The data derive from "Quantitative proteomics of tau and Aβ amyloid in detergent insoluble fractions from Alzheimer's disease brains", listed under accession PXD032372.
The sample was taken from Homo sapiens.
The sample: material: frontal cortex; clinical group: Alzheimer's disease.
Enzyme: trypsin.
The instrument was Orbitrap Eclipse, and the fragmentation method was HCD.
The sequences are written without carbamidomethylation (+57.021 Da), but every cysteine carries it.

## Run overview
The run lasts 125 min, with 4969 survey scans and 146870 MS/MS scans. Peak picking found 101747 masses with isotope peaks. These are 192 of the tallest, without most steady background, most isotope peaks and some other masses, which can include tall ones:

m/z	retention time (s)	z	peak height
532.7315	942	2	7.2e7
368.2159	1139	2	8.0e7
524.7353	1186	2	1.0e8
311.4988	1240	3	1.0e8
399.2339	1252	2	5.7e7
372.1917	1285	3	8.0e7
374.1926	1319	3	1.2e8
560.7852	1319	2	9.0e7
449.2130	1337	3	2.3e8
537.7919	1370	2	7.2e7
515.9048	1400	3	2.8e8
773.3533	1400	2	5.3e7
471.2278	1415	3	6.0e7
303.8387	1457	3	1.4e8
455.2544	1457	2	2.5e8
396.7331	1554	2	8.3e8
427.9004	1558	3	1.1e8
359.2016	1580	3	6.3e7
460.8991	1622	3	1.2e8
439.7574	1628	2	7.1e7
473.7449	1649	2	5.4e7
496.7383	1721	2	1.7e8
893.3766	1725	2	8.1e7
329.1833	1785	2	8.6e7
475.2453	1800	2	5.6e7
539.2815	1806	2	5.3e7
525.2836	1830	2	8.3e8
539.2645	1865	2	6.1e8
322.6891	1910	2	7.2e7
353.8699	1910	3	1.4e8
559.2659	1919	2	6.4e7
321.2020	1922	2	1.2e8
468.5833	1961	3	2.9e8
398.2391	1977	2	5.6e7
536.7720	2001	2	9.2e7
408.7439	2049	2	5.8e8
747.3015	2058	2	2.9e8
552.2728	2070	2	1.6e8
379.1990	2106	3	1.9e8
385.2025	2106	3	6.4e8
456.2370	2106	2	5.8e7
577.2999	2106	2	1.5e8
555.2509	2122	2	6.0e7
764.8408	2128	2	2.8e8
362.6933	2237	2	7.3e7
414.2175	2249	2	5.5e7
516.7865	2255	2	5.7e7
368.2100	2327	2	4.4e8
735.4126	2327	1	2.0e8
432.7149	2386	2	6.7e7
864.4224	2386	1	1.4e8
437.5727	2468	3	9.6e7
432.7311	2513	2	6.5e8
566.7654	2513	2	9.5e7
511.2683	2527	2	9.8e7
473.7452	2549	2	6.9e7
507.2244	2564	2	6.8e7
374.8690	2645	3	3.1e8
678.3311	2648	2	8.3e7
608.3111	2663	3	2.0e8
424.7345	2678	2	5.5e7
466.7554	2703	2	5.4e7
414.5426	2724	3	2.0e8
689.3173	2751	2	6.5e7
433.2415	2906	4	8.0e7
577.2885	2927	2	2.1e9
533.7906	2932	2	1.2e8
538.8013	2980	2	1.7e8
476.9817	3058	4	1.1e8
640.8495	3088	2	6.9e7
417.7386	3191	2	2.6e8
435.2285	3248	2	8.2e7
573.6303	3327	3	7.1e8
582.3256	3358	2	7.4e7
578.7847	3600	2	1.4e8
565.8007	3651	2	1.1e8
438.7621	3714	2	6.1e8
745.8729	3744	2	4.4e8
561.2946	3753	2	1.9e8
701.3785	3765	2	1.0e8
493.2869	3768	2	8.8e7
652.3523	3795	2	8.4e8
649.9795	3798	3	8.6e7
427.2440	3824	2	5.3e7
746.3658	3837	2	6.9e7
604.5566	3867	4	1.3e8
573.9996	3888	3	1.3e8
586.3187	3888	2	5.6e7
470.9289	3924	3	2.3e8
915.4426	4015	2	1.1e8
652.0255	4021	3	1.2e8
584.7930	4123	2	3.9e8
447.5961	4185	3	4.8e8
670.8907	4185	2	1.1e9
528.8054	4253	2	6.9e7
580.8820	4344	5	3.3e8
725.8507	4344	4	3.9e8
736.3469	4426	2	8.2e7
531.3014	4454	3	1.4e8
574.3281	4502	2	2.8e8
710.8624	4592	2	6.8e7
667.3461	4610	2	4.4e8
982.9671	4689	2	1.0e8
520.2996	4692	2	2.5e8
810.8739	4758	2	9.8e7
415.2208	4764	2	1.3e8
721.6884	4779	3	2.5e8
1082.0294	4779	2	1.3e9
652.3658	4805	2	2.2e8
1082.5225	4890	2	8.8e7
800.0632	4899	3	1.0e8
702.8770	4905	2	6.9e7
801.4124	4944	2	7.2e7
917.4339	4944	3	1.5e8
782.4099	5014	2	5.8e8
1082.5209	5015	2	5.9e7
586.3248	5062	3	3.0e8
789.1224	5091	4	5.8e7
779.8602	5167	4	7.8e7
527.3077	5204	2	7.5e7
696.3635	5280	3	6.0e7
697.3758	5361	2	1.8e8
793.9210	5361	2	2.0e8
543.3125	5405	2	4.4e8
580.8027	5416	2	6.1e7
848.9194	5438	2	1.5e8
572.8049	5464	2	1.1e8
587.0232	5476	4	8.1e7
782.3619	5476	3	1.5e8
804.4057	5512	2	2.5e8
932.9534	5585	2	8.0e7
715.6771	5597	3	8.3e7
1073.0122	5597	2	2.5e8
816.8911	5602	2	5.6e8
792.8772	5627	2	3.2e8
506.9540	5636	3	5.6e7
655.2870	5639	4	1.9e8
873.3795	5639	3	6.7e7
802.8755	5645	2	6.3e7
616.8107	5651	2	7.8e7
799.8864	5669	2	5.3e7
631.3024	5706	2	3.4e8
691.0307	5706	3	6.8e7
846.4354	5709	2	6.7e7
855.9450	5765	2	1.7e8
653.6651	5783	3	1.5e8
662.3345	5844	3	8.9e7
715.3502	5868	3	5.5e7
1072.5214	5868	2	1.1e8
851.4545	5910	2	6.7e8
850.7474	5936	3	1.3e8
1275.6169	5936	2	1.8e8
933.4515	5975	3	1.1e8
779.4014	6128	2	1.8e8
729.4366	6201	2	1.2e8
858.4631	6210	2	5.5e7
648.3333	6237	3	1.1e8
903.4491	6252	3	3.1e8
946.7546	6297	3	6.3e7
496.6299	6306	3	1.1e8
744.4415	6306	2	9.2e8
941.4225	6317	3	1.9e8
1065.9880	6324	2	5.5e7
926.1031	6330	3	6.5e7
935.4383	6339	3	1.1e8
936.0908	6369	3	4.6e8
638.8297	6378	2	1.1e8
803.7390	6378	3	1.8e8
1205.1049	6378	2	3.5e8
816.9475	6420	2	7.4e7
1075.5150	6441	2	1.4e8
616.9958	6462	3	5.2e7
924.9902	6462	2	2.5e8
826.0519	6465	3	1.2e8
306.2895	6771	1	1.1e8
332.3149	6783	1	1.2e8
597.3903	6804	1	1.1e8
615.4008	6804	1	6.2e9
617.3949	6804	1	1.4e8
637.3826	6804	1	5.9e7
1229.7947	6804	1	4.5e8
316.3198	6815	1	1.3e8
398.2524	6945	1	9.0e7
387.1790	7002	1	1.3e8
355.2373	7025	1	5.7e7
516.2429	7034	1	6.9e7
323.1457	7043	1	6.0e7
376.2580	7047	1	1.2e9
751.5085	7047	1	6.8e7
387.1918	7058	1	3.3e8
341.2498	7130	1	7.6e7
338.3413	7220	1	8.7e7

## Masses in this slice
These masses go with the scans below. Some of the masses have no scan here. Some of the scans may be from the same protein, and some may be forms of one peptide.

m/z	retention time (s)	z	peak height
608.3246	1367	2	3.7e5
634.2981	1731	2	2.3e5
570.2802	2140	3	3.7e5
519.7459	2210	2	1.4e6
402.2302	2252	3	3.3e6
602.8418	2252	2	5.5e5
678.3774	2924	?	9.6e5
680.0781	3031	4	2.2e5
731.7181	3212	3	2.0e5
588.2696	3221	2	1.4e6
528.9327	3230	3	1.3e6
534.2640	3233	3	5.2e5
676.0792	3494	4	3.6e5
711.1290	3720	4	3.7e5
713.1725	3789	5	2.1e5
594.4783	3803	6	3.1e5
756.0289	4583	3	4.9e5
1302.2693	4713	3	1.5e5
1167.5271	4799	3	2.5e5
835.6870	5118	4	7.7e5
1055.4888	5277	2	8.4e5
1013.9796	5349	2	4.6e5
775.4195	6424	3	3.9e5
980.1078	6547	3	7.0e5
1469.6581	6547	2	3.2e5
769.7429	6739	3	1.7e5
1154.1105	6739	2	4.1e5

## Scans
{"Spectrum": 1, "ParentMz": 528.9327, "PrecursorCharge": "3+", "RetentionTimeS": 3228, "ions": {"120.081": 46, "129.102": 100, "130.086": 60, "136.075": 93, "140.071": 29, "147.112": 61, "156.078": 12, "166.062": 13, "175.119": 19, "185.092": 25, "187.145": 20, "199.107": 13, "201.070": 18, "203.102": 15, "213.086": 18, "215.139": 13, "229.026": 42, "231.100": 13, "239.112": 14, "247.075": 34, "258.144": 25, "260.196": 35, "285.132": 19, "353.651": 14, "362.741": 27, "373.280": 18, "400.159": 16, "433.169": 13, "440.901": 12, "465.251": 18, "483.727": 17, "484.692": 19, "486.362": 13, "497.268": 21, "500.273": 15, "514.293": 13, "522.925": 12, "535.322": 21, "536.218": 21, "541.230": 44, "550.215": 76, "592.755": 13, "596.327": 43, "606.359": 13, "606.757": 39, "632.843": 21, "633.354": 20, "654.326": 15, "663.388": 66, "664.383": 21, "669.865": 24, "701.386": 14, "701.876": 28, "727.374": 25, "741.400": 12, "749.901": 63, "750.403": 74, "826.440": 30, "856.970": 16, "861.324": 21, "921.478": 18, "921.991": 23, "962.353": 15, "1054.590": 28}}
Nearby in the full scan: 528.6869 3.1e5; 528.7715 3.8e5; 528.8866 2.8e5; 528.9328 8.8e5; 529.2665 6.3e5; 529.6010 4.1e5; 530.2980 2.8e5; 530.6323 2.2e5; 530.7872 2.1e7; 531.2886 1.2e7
Fragment annotation: 147.112 (y1 +K); 260.196 (y2 +L); 373.280 (y3 +I); 187.145 (y3 2+); 486.362 (y4 +L); 362.741 (y6 2+ +TH); 1054.590 (y9 +SQD); 596.327 (y10 2+ +H); 669.865 (y11 2+ +F); 727.374 (y12 2+ +D); 247.075 (b2 +MD); 861.324 (b7); 962.353 (b8 +T); 550.215 (b9 2+ +H); 606.757 (b10 2+ +L); 129.102 (y1-H2O); 130.086 (y1-NH3); 522.925 (prec-H2O 3+); 400.159 (int(DFH)); 120.081 (imm F)
Suggested sequence: MDFHSQDTHLILK
Certainty: 0.99

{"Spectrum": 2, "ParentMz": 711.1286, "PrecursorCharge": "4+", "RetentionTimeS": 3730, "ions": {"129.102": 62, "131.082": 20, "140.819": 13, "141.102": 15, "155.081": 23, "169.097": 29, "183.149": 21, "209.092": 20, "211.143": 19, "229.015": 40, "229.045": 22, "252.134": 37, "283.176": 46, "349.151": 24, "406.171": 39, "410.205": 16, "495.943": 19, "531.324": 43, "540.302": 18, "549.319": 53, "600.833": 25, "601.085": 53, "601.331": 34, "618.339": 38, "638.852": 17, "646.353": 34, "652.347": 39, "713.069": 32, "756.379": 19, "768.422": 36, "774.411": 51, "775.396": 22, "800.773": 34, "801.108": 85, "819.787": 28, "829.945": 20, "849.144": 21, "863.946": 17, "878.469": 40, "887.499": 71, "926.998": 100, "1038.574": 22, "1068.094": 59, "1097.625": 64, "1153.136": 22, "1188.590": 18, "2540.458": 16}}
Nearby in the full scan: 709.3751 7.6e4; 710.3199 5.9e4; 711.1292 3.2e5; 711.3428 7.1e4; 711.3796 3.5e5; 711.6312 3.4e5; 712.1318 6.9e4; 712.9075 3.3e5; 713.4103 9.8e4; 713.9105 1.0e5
Fragment annotation: 531.324 (y5); 646.353 (y6 +D); 774.411 (y7 +Q); 887.499 (y8 +L); 1097.625 (y10 +PL); 549.319 (y10 2+); 829.945 (y15 2+); 878.469 (y16 2+ +P); 926.998 (y17 2+ +P); 618.339 (y17 3+); 1068.094 (y20 2+ +PGK); 768.422 (y22 3+ +PA); 800.773 (y23 3+ +P); 819.787 (y24 3+ +G); 652.347 (b20 3+); 209.092 (b2-H2O); 863.946 (b18-H2O 2+); 141.102 (int(PA-CO)); 155.081 (int(GP)); 169.097 (int(PA)); 183.149 (int(PL-CO)); 211.143 (int(PL)); 252.134 (int(GPP)); 283.176 (int(PGK)); 410.205 (int(PASGP)); 801.108 (y23 3+ M+1)
Suggested sequence: EPASGPPAPGKPPHISSHPLLQDLAATR
Certainty: 0.90

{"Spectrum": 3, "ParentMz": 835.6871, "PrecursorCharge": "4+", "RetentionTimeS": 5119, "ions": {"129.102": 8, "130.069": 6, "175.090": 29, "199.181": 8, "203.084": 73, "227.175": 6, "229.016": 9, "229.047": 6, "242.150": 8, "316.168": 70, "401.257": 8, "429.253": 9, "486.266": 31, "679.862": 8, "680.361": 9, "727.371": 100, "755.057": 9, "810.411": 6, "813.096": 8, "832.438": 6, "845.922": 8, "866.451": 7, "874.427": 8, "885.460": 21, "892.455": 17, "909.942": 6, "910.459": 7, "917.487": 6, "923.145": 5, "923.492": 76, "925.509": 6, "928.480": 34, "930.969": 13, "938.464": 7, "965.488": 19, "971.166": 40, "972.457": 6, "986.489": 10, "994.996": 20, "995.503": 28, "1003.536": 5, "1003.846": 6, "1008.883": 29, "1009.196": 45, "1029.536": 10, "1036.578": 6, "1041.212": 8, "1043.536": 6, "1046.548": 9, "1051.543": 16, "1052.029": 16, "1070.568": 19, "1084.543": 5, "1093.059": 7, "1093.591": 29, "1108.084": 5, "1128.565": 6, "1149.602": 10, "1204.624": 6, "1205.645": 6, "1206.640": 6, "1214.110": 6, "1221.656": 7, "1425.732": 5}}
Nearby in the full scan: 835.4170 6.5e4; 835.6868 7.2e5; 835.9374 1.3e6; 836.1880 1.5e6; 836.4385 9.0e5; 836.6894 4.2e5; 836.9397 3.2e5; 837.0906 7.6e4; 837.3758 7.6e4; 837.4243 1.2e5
Fragment annotation: 486.266 (y5); 727.371 (y8 +PGS); 923.492 (y10 +PV); 1036.578 (y11 +L); 1093.591 (y12 +G); 1221.656 (y13 +Q); 679.862 (y14 2+ +H); 892.455 (y18 2+); 885.460 (y27 3+); 928.480 (y28 3+ +E); 971.166 (y29 3+ +Q); 1046.548 (y31 3+ +LL); 203.084 (b2 +MA); 316.168 (b3 +L); 429.253 (b4 +L); 923.145 (b27 3+); 129.102 (y1-H2O); 1204.624 (y13-NH3); 175.090 (a2); 401.257 (a4); 199.181 (int(LL-CO)); 227.175 (int(LL)); 242.150 (int(LQ)); 680.361 (y14 2+ M+1)
Suggested sequence: MALLQEFASRPLGAAPQAEHQGLPVPGSPGGQK
Certainty: 0.90

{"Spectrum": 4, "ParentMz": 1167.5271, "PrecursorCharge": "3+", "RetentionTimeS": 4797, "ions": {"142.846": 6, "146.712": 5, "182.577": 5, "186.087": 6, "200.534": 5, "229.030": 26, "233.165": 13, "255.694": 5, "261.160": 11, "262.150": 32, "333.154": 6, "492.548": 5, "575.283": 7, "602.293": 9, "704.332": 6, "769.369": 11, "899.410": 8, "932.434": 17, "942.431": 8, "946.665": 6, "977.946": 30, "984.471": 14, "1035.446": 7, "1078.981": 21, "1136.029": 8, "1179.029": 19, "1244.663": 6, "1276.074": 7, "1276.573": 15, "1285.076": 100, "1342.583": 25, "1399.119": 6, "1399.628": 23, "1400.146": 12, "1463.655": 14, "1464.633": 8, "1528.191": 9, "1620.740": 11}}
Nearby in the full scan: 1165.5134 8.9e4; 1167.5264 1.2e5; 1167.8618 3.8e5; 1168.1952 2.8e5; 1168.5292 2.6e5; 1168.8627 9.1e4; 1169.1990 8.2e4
Fragment annotation: 262.150 (y2 +SR); 602.293 (y5 +PQD); 984.471 (y9); 769.369 (y15 2+); 942.431 (y19 2+); 977.946 (y20 2+ +A); 1035.446 (y21 2+ +D); 1078.981 (y22 2+ +S); 1179.029 (y24 2+ +SL); 1285.076 (y26 2+ +PD); 1342.583 (y27 2+ +D); 1399.119 (y28 2+ +L); 1463.655 (y29 2+ +E); 1528.191 (y30 2+ +E); 1620.740 (y32 2+ +GQ); 261.160 (b2 +LF); 575.283 (b5 +GQE); 704.332 (b6 +E); 932.434 (b8 +LD); 1276.074 (y26-H2O 2+); 1276.573 (y26-NH3 2+); 233.165 (a2); 186.087 (int(GQ)); 333.154 (int(FGQ))
Suggested sequence: LFGQEELDPDSLSDASGSDGGRGPEPGVEPQDSR
Certainty: 0.90

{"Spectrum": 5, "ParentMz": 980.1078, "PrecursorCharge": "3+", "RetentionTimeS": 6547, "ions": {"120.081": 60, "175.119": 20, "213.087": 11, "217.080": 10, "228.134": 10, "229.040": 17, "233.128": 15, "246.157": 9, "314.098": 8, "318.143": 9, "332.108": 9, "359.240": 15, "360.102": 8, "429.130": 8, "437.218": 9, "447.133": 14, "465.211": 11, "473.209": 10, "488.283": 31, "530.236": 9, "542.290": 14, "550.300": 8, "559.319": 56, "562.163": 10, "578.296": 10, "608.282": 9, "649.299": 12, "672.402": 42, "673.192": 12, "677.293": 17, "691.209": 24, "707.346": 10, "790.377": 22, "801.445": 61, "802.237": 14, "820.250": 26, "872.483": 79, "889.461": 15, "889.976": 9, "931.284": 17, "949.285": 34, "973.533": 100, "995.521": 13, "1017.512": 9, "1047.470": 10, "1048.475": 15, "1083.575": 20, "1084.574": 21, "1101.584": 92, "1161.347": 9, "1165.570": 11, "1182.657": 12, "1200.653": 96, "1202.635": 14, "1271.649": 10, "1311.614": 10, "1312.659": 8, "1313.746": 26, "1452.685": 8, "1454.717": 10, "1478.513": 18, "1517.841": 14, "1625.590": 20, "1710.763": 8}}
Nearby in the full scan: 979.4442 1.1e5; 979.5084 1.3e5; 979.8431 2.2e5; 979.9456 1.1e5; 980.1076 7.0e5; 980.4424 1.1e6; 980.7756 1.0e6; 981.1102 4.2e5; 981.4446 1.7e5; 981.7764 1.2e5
Fragment annotation: 175.119 (y1 +R); 246.157 (y2 +A); 359.240 (y3 +I); 488.283 (y4 +E); 559.319 (y5 +A); 672.402 (y6 +I); 801.445 (y7 +E); 872.483 (y8 +A); 973.533 (y9 +T); 1101.584 (y10 +Q); 1200.653 (y11 +V); 1313.746 (y12 +I); 1517.841 (y14 +GF); 889.461 (y16 2+ +PY); 995.521 (y18 2+ +PD); 217.080 (b2 +DT); 332.108 (b3 +D); 447.133 (b4 +D); 562.163 (b5 +D); 691.209 (b6 +E); 820.250 (b7 +E); 949.285 (b8 +E); 1478.513 (b13); 1625.590 (b14 +F); 542.290 (y5-NH3); 1083.575 (y10-H2O); 1084.574 (y10-NH3); 1182.657 (y11-H2O); 314.098 (b3-H2O); 429.130 (b4-H2O); 673.192 (b6-H2O); 802.237 (b7-H2O); 931.284 (b8-H2O); 213.087 (int(PD)); 228.134 (int(VQ)); 318.143 (int(PYG)); 360.102 (int(DDE)); 465.211 (int(PYGF)); 578.296 (int(PYGFI)); 677.293 (int(PDPYGF)); 120.081 (imm F)
Suggested sequence: DTDDDEEEPDPYGFIVQTAEIAEIAR
Certainty: 0.99

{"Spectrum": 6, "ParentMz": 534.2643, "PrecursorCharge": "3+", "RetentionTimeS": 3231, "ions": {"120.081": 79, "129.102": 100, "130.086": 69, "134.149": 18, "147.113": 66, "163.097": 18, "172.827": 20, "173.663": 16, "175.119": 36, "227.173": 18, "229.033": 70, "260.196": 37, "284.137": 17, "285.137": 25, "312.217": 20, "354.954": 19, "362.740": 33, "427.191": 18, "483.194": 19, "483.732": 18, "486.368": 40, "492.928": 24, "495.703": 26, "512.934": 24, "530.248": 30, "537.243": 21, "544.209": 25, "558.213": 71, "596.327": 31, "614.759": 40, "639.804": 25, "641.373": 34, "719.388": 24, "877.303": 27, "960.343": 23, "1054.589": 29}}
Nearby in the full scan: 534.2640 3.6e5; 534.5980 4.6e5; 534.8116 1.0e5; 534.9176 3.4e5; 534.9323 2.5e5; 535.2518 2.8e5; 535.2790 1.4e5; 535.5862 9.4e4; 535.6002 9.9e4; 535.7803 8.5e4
Relative to scan 1, the neutral mass is about 15.99 Da heavier. The peaks in common include scan 1's y1, y2, y4, y6 2+, y9 and y10 2+. Moved by the same mass, divided by the ion's charge: scan 1's b7 to 877.303, b9 2+ to 558.213, b10 2+ to 614.759.
Fragment annotation: 147.113 (y1 +K); 260.196 (y2 +L); 486.368 (y4 +LI); 312.217 (y5 2+ +H); 362.740 (y6 2+ +T); 1054.589 (y9 +SQD); 596.327 (y10 2+ +H); 877.303 (b7); 558.213 (b9 2+ +TH); 614.759 (b10 2+ +L); 129.102 (y1-H2O); 130.086 (y1-NH3); 960.343 (b8-H2O); 512.934 (prec-CH4SO 3+); 227.173 (int(LI)); 285.137 (int(FH)); 120.081 (imm F)
Suggested sequence: M(+15.99)DFHSQDTHLILK
Certainty: 0.99

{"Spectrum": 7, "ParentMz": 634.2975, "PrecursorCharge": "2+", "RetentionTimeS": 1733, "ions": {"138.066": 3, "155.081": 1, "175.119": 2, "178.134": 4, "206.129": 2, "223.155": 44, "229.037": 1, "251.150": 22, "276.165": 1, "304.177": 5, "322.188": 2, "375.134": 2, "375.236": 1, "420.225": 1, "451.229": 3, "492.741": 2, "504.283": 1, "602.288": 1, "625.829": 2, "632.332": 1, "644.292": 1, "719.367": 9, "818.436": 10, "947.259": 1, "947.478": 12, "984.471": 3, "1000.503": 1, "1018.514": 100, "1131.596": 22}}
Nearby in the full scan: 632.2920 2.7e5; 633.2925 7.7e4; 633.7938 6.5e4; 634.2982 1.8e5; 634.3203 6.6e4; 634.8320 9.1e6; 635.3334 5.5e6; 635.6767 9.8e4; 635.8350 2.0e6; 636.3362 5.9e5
Fragment annotation: 175.119 (y1 +R); 602.288 (y5); 984.471 (y9); 492.741 (y9 2+); 155.081 (b2 +GP)
Suggested sequence: GPEPGVEPQDSR
Certainty: 0.90
Probably mixed in: HIAEVSQEVTR/2 at m/z 634.83, with 251.150 (b2); 276.165 (y2); 322.188 (b3); 375.236 (y3); 451.229 (b4); 632.332 (y5); 719.367 (y6); 818.436 (y7); 947.478 (y8); 1018.514 (y9); 1131.596 (y10)

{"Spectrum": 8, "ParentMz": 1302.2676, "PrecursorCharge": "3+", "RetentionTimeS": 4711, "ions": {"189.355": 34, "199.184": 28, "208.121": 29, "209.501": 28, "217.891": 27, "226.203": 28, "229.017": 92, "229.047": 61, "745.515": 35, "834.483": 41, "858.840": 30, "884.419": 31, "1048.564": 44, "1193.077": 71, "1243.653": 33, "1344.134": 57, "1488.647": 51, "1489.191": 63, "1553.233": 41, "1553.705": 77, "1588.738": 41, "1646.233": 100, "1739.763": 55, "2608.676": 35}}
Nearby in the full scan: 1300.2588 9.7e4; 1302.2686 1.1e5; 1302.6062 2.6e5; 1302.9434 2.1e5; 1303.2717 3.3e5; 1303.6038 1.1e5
Fragment annotation: 834.483 (y8); 1048.564 (y10 +VD); 1193.077 (y23 2+); 1344.134 (y27 2+); 1588.738 (y31 2+); 1646.233 (y32 2+ +D); 199.184 (a2)
Suggested sequence: LLSNSVDAECEGGSTPRPPEDALSGDSDVDTASTVSLR
Certainty: 0.60

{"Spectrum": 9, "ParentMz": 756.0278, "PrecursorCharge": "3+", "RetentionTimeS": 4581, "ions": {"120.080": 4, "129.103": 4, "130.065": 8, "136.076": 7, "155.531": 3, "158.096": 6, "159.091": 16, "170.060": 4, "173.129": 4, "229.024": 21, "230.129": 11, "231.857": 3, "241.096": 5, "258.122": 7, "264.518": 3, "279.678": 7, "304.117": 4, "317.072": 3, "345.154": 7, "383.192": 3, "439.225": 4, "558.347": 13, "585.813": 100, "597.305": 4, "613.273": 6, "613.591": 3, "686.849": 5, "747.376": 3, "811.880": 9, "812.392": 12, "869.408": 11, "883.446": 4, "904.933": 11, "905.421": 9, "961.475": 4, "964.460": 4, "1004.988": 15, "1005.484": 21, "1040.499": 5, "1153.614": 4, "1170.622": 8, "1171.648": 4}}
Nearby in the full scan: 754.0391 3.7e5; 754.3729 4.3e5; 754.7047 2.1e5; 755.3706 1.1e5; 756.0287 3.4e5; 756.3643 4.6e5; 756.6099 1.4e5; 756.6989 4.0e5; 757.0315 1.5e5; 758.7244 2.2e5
Fragment annotation: 558.347 (y5); 279.678 (y5 2+); 1170.622 (y11); 585.813 (y11 2+); 686.849 (y13 2+ +SD); 811.880 (y15 2+ +SY); 869.408 (y16 2+ +D); 904.933 (y17 2+ +A); 961.475 (y18 2+ +L); 1004.988 (y19 2+ +S); 1040.499 (y20 2+ +A); 258.122 (b2 +WA); 345.154 (b3 +S); 1153.614 (y11-NH3); 230.129 (a2); 383.192 (int(DPGL)); 136.076 (imm Y); 159.091 (imm W); 1005.484 (y19 2+ M+1)
Suggested sequence: WASLADSYSDPGLTEDGLGRR
Certainty: 0.90

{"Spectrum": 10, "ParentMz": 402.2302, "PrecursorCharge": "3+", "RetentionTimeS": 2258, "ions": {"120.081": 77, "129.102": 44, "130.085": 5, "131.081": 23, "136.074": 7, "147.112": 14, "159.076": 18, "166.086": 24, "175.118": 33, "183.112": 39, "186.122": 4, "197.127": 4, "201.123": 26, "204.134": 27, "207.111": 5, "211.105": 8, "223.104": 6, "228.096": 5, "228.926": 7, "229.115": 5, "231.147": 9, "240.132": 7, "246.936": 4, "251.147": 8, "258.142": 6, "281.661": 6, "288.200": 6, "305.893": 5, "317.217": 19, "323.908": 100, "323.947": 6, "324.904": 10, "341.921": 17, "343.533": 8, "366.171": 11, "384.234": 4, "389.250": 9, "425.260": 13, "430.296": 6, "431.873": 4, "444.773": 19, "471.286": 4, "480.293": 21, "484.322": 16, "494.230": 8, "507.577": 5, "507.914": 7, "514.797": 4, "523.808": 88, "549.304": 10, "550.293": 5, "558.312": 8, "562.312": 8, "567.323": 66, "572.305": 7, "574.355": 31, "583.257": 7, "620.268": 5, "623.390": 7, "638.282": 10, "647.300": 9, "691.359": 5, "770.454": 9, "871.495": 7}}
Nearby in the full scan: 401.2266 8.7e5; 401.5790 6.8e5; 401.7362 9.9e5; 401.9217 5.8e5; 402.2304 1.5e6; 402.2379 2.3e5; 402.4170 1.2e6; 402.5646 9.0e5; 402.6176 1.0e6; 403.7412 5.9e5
Fragment annotation: 175.118 (y1 +R); 288.200 (y2 +I); 484.322 (y4 +PV); 444.773 (y7 2+ +TFR); 480.293 (y8 2+ +A); 523.808 (y9 2+ +S); 567.323 (y10 2+ +S); 159.076 (b2 +AS); 471.286 (y8-H2O 2+); 514.797 (y9-H2O 2+); 558.312 (y10-H2O 2+); 228.096 (b3-H2O); 131.081 (a2); 197.127 (int(PV)); 120.081 (imm F)
Suggested sequence: ASSATFRPVIR
Certainty: 0.99

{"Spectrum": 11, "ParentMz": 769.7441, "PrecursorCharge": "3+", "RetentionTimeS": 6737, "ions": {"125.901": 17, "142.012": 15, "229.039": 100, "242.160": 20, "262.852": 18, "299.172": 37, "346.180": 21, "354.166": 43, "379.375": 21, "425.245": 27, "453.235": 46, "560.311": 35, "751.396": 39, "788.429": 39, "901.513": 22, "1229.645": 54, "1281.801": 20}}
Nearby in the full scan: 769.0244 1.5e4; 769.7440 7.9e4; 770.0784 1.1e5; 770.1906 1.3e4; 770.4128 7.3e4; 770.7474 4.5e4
Fragment annotation: 346.180 (y3 +GNR); 560.311 (y5 +LT); 788.429 (y7 +DL); 901.513 (y8 +L); 1229.645 (y12); 354.166 (b3 +(-17.03)-QLE); 453.235 (b4 +V); 751.396 (b7 +INA); 299.172 (int(INA))
Suggested sequence: (-17.03)-QLEVINAIVDPSGSLDLLTGNR
Certainty: 0.90

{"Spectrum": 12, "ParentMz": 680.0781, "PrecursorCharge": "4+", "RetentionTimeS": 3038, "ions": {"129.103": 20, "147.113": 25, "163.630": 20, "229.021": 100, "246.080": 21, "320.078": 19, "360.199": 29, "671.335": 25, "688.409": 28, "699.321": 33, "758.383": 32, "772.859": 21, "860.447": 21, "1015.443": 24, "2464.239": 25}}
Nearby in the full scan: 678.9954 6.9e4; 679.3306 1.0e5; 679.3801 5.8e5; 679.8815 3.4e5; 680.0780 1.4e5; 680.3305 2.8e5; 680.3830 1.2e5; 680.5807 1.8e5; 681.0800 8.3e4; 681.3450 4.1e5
Fragment annotation: 360.199 (y4); 758.383 (y8); 699.321 (y14 2+); 1015.443 (y20 2+); 688.409 (b7)
Suggested sequence: GPVLAHLPSSDVM(+15.99)ASNHETPEATGAGR
Certainty: 0.60

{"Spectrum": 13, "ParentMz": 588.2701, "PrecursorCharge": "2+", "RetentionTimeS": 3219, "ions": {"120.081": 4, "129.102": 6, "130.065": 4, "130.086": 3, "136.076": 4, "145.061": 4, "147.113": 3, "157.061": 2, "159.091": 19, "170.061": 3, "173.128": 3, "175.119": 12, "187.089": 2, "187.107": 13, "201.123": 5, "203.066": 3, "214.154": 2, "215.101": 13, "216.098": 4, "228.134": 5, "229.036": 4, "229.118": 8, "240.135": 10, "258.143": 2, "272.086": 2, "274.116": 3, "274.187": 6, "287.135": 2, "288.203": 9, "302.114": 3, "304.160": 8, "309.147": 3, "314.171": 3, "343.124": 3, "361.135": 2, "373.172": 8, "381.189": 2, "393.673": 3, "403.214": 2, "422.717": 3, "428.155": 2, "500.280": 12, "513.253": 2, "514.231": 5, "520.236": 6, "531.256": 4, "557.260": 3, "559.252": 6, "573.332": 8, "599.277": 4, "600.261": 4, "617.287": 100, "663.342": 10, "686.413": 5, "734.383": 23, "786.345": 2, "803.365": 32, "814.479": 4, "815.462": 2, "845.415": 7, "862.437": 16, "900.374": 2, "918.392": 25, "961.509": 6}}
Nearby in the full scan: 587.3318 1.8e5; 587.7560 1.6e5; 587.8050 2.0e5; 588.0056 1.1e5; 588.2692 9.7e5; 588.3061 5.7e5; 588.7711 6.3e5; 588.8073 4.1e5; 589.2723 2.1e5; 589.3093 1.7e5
Fragment annotation: 175.119 (y1 +R); 304.160 (y2 +E); 520.236 (y4 +SE); 617.287 (y5 +P); 309.147 (y5 2+); 803.365 (y6 +W); 918.392 (y7 +D); 145.061 (b2 +GS); 258.143 (b3 +L); 373.172 (b4 +D); 559.252 (b5 +W); 287.135 (y2-NH3); 599.277 (y5-H2O); 600.261 (y5-NH3); 786.345 (y6-NH3); 393.673 (y6-NH3 2+); 900.374 (y7-H2O); 240.135 (b3-H2O); 531.256 (a5); 173.128 (int(SL-CO)); 201.123 (int(SL)); 229.118 (int(LD)); 274.116 (int(DW-CO)); 302.114 (int(DW)); 159.091 (imm W)
Suggested sequence: GSLDWPSEER
Certainty: 0.99
Probably mixed in: DVVQAYPEVR/2 at m/z 588.31, with 215.101 (b2); 274.187 (y2); 314.171 (b3); 500.280 (y4); 663.342 (y5); 734.383 (y6); 862.437 (y7); 961.509 (y8)

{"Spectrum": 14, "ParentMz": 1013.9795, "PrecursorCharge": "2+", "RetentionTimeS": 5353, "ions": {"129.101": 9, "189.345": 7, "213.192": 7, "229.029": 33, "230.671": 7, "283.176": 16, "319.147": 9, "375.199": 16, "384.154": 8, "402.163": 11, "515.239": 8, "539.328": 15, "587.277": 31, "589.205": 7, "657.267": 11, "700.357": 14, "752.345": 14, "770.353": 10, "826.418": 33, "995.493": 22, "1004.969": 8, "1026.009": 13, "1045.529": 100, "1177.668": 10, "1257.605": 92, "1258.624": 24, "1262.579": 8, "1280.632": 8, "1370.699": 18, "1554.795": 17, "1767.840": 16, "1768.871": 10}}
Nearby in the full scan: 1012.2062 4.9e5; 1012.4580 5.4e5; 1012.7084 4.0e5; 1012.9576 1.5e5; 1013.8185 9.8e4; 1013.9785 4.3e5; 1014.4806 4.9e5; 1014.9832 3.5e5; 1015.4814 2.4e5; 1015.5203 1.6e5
Fragment annotation: 375.199 (y3 +AER); 587.277 (y5 +PD); 700.357 (y6 +L); 1045.529 (y9 +PTF); 1257.605 (y11 +PD); 1370.699 (y12 +L); 1554.795 (y14 +PS); 826.418 (y15 2+ +P); 657.267 (b7); 770.353 (b8 +L); 752.345 (b8-H2O); 1004.969 (prec-H2O 2+)
Suggested sequence: ASCGPPSLPDPTFLPDAER
Certainty: 0.90

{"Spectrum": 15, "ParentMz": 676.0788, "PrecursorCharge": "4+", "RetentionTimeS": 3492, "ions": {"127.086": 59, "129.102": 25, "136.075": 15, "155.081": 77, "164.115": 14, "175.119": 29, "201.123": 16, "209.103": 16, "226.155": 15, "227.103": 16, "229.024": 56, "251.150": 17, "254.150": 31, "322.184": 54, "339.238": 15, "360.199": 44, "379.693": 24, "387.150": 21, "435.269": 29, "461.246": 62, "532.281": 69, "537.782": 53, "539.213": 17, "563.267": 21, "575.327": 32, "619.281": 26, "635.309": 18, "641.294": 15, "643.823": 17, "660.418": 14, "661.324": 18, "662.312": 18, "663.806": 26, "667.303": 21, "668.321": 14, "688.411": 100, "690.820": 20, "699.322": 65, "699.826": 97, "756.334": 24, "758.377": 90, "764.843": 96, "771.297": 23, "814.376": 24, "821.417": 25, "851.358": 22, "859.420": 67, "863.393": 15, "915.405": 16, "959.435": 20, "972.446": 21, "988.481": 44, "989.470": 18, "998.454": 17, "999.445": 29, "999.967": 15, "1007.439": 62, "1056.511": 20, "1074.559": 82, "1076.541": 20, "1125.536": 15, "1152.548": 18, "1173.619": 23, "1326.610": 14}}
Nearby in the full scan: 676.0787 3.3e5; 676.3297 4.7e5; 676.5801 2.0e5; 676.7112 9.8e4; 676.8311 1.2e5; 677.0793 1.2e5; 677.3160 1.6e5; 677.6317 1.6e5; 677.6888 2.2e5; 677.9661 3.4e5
Fragment annotation: 175.119 (y1 +R); 360.199 (y4 +GAG); 461.246 (y5 +T); 532.281 (y6 +A); 661.324 (y7 +E); 758.377 (y8 +P); 379.693 (y8 2+); 859.420 (y9 +T); 988.481 (y10 +E); 1125.536 (y11 +H); 563.267 (y11 2+); 1326.610 (y13 +SN); 663.806 (y13 2+); 699.322 (y14 2+ +A); 764.843 (y15 2+ +M); 814.376 (y16 2+ +V); 915.405 (y18 2+ +SD); 1007.439 (y20 2+ +PS); 155.081 (b2 +GP); 254.150 (b3 +V); 575.327 (b6 +LAH); 688.411 (b7 +L); 1074.559 (b11); 537.782 (b11 2+); 1173.619 (b12 +V); 690.820 (y14-NH3 2+); 756.334 (y15-NH3 2+); 998.454 (y20-H2O 2+); 643.823 (b13-H2O 2+); 127.086 (a2); 226.155 (a3); 660.418 (a7); 209.103 (int(AH)); 227.103 (int(PE)); 251.150 (int(HL)); 322.184 (int(LAH)); 387.150 (int(PSSD)); 435.269 (int(LAHL)); 699.826 (y14 2+ M+1)
Suggested sequence: GPVLAHLPSSDVMASNHETPEATGAGR
Certainty: 0.99

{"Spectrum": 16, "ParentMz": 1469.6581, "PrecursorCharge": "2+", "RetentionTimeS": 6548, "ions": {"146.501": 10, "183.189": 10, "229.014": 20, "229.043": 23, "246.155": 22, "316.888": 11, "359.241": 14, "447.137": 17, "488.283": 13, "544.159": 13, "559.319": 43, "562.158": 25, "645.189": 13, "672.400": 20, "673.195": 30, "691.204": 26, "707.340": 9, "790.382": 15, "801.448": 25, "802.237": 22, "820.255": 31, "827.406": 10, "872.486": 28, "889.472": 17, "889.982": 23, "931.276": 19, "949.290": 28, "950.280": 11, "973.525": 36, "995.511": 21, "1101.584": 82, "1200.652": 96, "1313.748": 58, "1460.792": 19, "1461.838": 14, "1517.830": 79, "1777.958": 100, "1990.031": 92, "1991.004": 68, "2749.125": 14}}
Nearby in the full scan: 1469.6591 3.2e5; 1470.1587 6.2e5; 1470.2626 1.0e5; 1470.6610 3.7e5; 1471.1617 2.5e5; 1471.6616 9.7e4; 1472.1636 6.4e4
Same neutral mass as scan 5, in a different charge state and at about the same time. Shared peaks include that scan's y8, y9, y10, y11, y12, y14, y16 2+ and y18 2+.
Fragment annotation: 246.155 (y2 +AR); 359.241 (y3 +I); 488.283 (y4 +E); 559.319 (y5 +A); 672.400 (y6 +I); 801.448 (y7 +E); 872.486 (y8 +A); 973.525 (y9 +T); 1101.584 (y10 +Q); 1200.652 (y11 +V); 1313.748 (y12 +I); 1460.792 (y13 +F); 1517.830 (y14 +G); 1777.958 (y16 +PY); 889.472 (y16 2+); 1990.031 (y18 +PD); 995.511 (y18 2+); 447.137 (b4); 562.158 (b5 +D); 691.204 (b6 +E); 820.255 (b7 +E); 949.290 (b8 +E); 544.159 (b5-H2O); 673.195 (b6-H2O); 802.237 (b7-H2O); 931.276 (b8-H2O); 889.982 (y16 2+ M+1)
Suggested sequence: DTDDDEEEPDPYGFIVQTAEIAEIAR
Certainty: 0.99

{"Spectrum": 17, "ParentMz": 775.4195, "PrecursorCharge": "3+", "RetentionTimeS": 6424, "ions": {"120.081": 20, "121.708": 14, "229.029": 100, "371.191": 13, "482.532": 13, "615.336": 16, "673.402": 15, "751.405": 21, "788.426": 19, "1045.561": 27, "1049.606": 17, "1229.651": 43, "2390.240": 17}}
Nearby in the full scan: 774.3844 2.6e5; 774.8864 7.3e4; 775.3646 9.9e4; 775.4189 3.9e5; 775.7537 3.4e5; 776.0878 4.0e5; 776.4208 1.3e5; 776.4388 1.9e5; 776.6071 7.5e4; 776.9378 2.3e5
Compared with scan 11, the neutral mass is about 17.03 Da heavier. Recurring here: that scan's y7 and y12. Shifted by that mass: that scan's b3 to 371.191.
Fragment annotation: 673.402 (y6); 788.426 (y7 +D); 1045.561 (y10 +GSL); 1229.651 (y12 +PS); 615.336 (y12 2+); 371.191 (b3 +QLE); 751.405 (b7-NH3)
Suggested sequence: QLEVINAIVDPSGSLDLLTGNR
Certainty: 0.60

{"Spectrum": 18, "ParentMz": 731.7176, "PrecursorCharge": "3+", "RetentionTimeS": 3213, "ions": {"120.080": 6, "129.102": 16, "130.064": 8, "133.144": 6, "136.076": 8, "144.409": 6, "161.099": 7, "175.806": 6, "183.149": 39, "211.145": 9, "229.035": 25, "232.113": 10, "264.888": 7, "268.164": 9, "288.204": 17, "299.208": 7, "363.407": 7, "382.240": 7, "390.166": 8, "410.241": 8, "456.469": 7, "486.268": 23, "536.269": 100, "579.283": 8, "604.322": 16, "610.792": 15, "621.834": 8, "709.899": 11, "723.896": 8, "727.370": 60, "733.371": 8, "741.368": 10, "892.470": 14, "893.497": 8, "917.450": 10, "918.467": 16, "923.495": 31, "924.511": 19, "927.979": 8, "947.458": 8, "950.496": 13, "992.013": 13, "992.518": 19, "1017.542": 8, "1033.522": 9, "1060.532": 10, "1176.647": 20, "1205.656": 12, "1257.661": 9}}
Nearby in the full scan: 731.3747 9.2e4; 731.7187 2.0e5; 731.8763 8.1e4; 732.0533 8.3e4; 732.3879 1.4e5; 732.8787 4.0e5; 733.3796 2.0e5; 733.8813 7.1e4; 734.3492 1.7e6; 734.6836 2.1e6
Relative to scan 3, the neutral mass is about 1146.59 Da lighter. Shared peaks include that scan's y5, y8, y10 and y18 2+.
Fragment annotation: 486.268 (y5); 727.370 (y8 +PGS); 923.495 (y10 +PV); 892.470 (y18 2+); 927.979 (y19 2+ +A); 992.013 (y21 2+ +GA); 211.145 (b2 +PL); 268.164 (b3 +G); 410.241 (b5 +AA); 579.283 (b12 2+); 129.102 (y1-H2O); 183.149 (a2); 992.518 (y21 2+ M+1)
Suggested sequence: PLGAAPQAEHQGLPVPGSPGGQK
Certainty: 0.90

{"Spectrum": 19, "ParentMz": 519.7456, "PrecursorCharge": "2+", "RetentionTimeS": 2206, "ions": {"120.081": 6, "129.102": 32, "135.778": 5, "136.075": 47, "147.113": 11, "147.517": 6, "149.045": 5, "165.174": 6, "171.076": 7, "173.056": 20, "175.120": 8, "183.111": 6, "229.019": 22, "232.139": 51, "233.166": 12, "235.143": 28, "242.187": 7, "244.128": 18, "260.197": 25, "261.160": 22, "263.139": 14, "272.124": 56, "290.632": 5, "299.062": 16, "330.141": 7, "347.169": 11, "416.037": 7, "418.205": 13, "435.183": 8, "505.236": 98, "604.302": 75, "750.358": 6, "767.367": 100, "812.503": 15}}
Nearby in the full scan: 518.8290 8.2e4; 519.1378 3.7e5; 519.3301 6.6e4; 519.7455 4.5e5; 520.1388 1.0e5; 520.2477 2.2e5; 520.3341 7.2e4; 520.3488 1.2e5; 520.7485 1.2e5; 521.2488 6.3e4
Fragment annotation: 175.120 (y1 +R); 232.139 (y2 +G); 347.169 (y3 +N(+0.98)); 418.205 (y4 +A); 505.236 (y5 +S); 604.302 (y6 +V); 767.367 (y7 +Y); 173.056 (b2 +DG); 272.124 (b3 +V); 435.183 (b4 +Y); 330.141 (y3-NH3); 244.128 (a3); 235.143 (int(VY-CO)); 263.139 (int(VY)); 136.075 (imm Y)
Suggested sequence: DGVYVSAN(+0.98)GR
Certainty: 0.99

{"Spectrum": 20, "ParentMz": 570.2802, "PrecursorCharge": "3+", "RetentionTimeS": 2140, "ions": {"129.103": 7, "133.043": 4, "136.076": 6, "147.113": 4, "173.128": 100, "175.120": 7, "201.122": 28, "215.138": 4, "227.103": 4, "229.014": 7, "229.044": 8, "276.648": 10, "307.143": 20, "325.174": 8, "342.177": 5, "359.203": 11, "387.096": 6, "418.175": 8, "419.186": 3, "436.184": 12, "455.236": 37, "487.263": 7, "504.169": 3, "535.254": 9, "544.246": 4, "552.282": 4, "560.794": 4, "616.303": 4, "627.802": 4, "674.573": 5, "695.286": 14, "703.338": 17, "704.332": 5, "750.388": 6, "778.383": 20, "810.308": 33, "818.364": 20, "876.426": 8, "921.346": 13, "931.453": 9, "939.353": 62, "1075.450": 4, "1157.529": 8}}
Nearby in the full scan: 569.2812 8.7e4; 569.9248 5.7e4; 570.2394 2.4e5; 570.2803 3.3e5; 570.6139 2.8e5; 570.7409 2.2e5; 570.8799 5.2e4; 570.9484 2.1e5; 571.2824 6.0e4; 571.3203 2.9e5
Fragment annotation: 175.120 (y1 +R); 359.203 (y3 +PS); 487.263 (y4 +Q); 616.303 (y5 +E); 703.338 (y6 +S); 818.364 (y7 +D); 931.453 (y8 +L); 627.802 (y11 2+ +PPE); 455.236 (b5); 552.282 (b6 +P); 276.648 (b6 2+); 325.174 (b7 2+ +P); 778.383 (b8 +E); 342.177 (y3-NH3); 750.388 (a8)
Suggested sequence: RSGPGPPELDSEQPSR
Certainty: 0.99
Probably mixed in: SLEDCVECK/2 at m/z 570.24, with 147.113 (y1); 201.122 (b2); 307.143 (y2); 436.184 (y3); 535.254 (y4); 695.286 (y5); 810.308 (y6); 939.353 (y7)

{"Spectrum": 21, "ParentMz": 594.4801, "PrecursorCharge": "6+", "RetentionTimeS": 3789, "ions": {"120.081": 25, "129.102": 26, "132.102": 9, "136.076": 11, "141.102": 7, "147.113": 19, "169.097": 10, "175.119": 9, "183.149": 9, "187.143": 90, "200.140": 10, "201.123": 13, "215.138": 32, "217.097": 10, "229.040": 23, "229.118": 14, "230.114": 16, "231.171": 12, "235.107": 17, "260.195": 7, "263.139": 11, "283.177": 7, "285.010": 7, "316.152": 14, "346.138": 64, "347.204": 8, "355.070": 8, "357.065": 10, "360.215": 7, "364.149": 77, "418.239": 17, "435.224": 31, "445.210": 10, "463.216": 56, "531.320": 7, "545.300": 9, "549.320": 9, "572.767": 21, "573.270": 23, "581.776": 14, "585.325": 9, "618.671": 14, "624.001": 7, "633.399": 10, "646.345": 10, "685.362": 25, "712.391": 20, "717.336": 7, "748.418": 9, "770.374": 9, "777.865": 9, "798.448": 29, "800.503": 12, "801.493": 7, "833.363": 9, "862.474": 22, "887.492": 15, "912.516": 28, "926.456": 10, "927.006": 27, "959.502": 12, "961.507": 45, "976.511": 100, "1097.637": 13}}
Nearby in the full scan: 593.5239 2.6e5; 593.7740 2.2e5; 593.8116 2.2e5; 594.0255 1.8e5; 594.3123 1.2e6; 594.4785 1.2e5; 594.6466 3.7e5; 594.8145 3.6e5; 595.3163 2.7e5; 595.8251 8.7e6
Relative to scan 2, this peptide measures about 720.35 Da heavier. Shared peaks include scan 2's y5, y6, y8, y10, y10 2+ and y17 2+.
Fragment annotation: 175.119 (y1 +R); 347.204 (y3 +AT); 418.239 (y4 +A); 531.320 (y5 +L); 646.345 (y6 +D); 887.492 (y8 +LQ); 1097.637 (y10 +PL); 549.320 (y10 2+); 927.006 (y17 2+); 712.391 (y20 3+ +PGK); 581.776 (b11 2+); 833.363 (b7-NH3); 572.767 (b11-H2O 2+); 573.270 (b11-NH3 2+); 230.114 (a2); 120.081 (imm F)
Suggested sequence: QESFTKEPASGPPAPGKPPHISSHPLLQDLAATR
Certainty: 0.90

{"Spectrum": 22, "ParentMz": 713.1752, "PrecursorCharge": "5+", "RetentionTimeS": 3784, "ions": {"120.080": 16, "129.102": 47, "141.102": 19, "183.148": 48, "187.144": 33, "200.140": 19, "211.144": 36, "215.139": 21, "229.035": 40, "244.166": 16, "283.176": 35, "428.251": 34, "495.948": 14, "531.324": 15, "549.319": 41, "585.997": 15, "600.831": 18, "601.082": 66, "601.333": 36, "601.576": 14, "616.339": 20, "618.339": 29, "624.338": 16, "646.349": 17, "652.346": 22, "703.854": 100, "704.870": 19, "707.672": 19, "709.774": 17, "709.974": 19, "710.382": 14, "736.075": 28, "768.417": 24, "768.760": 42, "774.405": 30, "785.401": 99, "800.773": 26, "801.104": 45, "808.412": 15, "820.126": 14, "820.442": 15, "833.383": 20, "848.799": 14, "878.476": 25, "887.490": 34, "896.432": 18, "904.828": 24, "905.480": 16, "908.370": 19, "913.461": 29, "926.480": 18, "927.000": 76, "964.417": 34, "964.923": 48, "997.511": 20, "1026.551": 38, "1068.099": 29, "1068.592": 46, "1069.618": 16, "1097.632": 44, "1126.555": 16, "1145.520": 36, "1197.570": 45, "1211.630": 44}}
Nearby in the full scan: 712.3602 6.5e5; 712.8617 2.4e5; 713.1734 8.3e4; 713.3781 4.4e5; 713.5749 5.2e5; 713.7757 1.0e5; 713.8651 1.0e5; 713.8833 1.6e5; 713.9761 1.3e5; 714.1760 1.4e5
The same neutral mass as scan 21, in a different charge state and at about the same time. The peaks in common include scan 21's y5, y6, y8, y10, y10 2+ and y17 2+.
Fragment annotation: 531.324 (y5); 646.349 (y6 +D); 774.405 (y7 +Q); 887.490 (y8 +L); 1097.632 (y10 +PL); 549.319 (y10 2+); 704.870 (y13 2+ +SSH); 878.476 (y16 2+ +PHI); 585.997 (y16 3+); 927.000 (y17 2+ +P); 618.339 (y17 3+); 1068.099 (y20 2+ +PGK); 736.075 (y21 3+ +A); 768.417 (y22 3+ +P); 800.773 (y23 3+ +P); 848.799 (y25 3+ +SG); 904.828 (y27 3+ +PA); 833.383 (b7-NH3); 1145.520 (b11-NH3); 709.774 (prec-NH3 5+); 283.176 (int(PGK)); 120.080 (imm F); 709.974 (prec-NH3 5+ M+1); 801.104 (y23 3+ M+1); 1068.592 (y20 2+ M+1)
Suggested sequence: QESFTKEPASGPPAPGKPPHISSHPLLQDLAATR
Certainty: 0.90

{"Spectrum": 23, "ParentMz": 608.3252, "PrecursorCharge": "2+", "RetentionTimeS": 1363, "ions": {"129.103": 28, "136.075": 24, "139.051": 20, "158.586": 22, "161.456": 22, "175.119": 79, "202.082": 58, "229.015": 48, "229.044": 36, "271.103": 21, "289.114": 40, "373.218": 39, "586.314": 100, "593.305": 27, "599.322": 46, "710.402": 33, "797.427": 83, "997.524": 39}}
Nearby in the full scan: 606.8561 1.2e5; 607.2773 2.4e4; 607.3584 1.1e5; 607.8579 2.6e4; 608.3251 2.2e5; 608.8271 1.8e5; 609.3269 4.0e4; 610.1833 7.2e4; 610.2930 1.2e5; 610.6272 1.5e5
Fragment annotation: 175.119 (y1 +R); 373.218 (y3 +PT); 202.082 (b2 +SN); 289.114 (b3 +S); 710.402 (y6-NH3); 797.427 (y7-NH3); 997.524 (y9-NH3); 271.103 (b3-H2O); 599.322 (prec-H2O 2+)
Suggested sequence: SNSLSTPRPTR
Certainty: 0.90

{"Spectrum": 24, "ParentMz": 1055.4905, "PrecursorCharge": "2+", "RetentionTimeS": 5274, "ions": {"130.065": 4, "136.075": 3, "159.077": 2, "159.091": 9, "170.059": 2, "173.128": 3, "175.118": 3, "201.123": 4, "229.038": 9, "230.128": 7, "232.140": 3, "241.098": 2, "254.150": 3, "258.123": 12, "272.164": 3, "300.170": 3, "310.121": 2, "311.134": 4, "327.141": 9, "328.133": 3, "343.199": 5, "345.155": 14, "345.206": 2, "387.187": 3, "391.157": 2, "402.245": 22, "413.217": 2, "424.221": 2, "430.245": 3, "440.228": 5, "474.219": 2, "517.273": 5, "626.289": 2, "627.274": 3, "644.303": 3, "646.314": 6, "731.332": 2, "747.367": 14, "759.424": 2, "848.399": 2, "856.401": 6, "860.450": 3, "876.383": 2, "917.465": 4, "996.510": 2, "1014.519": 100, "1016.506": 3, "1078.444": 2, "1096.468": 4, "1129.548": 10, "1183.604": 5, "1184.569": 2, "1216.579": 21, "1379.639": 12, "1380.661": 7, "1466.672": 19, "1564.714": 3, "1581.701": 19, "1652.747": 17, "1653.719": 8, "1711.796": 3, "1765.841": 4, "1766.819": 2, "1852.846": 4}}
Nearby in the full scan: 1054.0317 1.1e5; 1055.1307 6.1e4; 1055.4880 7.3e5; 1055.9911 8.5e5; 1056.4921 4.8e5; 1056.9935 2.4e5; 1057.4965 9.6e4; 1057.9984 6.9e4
Against scan 9, the neutral mass is about 156.10 Da lighter. Recurring here: that scan's b2 and b3. Shifted by that mass: scan 9's y5 to 402.245 (y4 here), y11 to 1014.519 (y10 here).
Fragment annotation: 175.118 (y1 +R); 232.140 (y2 +G); 402.245 (y4 +GL); 517.273 (y5 +D); 646.314 (y6 +E); 747.367 (y7 +T); 860.450 (y8 +L); 917.465 (y9 +G); 1014.519 (y10 +P); 1129.548 (y11 +D); 1216.579 (y12 +S); 1379.639 (y13 +Y); 1466.672 (y14 +S); 1581.701 (y15 +D); 1652.747 (y16 +A); 1852.846 (y18 +SL); 258.123 (b2 +WA); 345.155 (b3 +S); 644.303 (b6 +LAD); 731.332 (b7 +S); 1096.468 (b10 +YSD); 996.510 (y10-H2O); 327.141 (b3-H2O); 440.228 (b4-H2O); 626.289 (b6-H2O); 876.383 (b8-H2O); 1078.444 (b10-H2O); 230.128 (a2); 159.077 (int(AS)); 173.128 (int(SL-CO)); 201.123 (int(SL)); 343.199 (int(ASLA)); 387.187 (int(SLAD)); 136.075 (imm Y); 159.091 (imm W)
Suggested sequence: WASLADSYSDPGLTEDGLGR
Certainty: 0.99

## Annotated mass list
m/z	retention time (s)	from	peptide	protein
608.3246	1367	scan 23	SNSLSTPRPTR	CEP170B
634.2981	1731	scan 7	GPEPGVEPQDSR	CEP170B
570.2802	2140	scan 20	RSGPGPPELDSEQPSR	CEP170B
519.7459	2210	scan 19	DGVYVSAN(+0.98)GR	CEP170B
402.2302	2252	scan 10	ASSATFRPVIR	CEP170B
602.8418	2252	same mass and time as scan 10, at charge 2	ASSATFRPVIR	CEP170B
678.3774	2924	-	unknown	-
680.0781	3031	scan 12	GPVLAHLPSSDVM(+15.99)ASNHETPEATGAGR (uncertain)	CEP170B, if the peptide is right
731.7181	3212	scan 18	PLGAAPQAEHQGLPVPGSPGGQK	CEP170B
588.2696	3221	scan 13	GSLDWPSEER	CEP170B
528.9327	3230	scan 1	MDFHSQDTHLILK	CEP170B
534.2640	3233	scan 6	M(+15.99)DFHSQDTHLILK	CEP170B
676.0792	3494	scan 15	GPVLAHLPSSDVMASNHETPEATGAGR	CEP170B
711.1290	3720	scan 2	EPASGPPAPGKPPHISSHPLLQDLAATR	CEP170B
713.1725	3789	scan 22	QESFTKEPASGPPAPGKPPHISSHPLLQDLAATR	CEP170B
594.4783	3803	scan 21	QESFTKEPASGPPAPGKPPHISSHPLLQDLAATR	CEP170B
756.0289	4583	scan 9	WASLADSYSDPGLTEDGLGRR	CEP170B
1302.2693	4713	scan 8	LLSNSVDAECEGGSTPRPPEDALSGDSDVDTASTVSLR (uncertain)	CEP170B, if the peptide is right
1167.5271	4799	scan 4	LFGQEELDPDSLSDASGSDGGRGPEPGVEPQDSR	CEP170B
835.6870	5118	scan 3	MALLQEFASRPLGAAPQAEHQGLPVPGSPGGQK	CEP170B
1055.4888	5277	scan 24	WASLADSYSDPGLTEDGLGR	CEP170B
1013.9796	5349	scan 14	ASCGPPSLPDPTFLPDAER	CEP170B
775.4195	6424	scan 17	QLEVINAIVDPSGSLDLLTGNR (uncertain)	CEP170B, if the peptide is right
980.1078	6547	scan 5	DTDDDEEEPDPYGFIVQTAEIAEIAR	CEP170B
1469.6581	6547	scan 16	DTDDDEEEPDPYGFIVQTAEIAEIAR	CEP170B
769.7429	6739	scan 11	(-17.03)-QLEVINAIVDPSGSLDLLTGNR	CEP170B
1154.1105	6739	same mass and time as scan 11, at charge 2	(-17.03)-QLEVINAIVDPSGSLDLLTGNR	CEP170B

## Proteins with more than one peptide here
- Scans 1, 2, 3, 4, 5, 6, 7, 9, 10, 11, 13, 14, 15, 16, 18, 19, 20, 21, 22, 23 and 24: 18 peptides of Centrosomal protein of 170 kDa protein B (CEP170B, Q9Y4F5). These scans cover residues 603-613, 628-660, 665-685, 720-769, 834-843, 866-899, 903-915, 1039-1075, 1112-1122, 1303-1328, 1505-1526 and 1568-1586 of its 1589 residues. Scans 8, 12 and 17 may belong here too.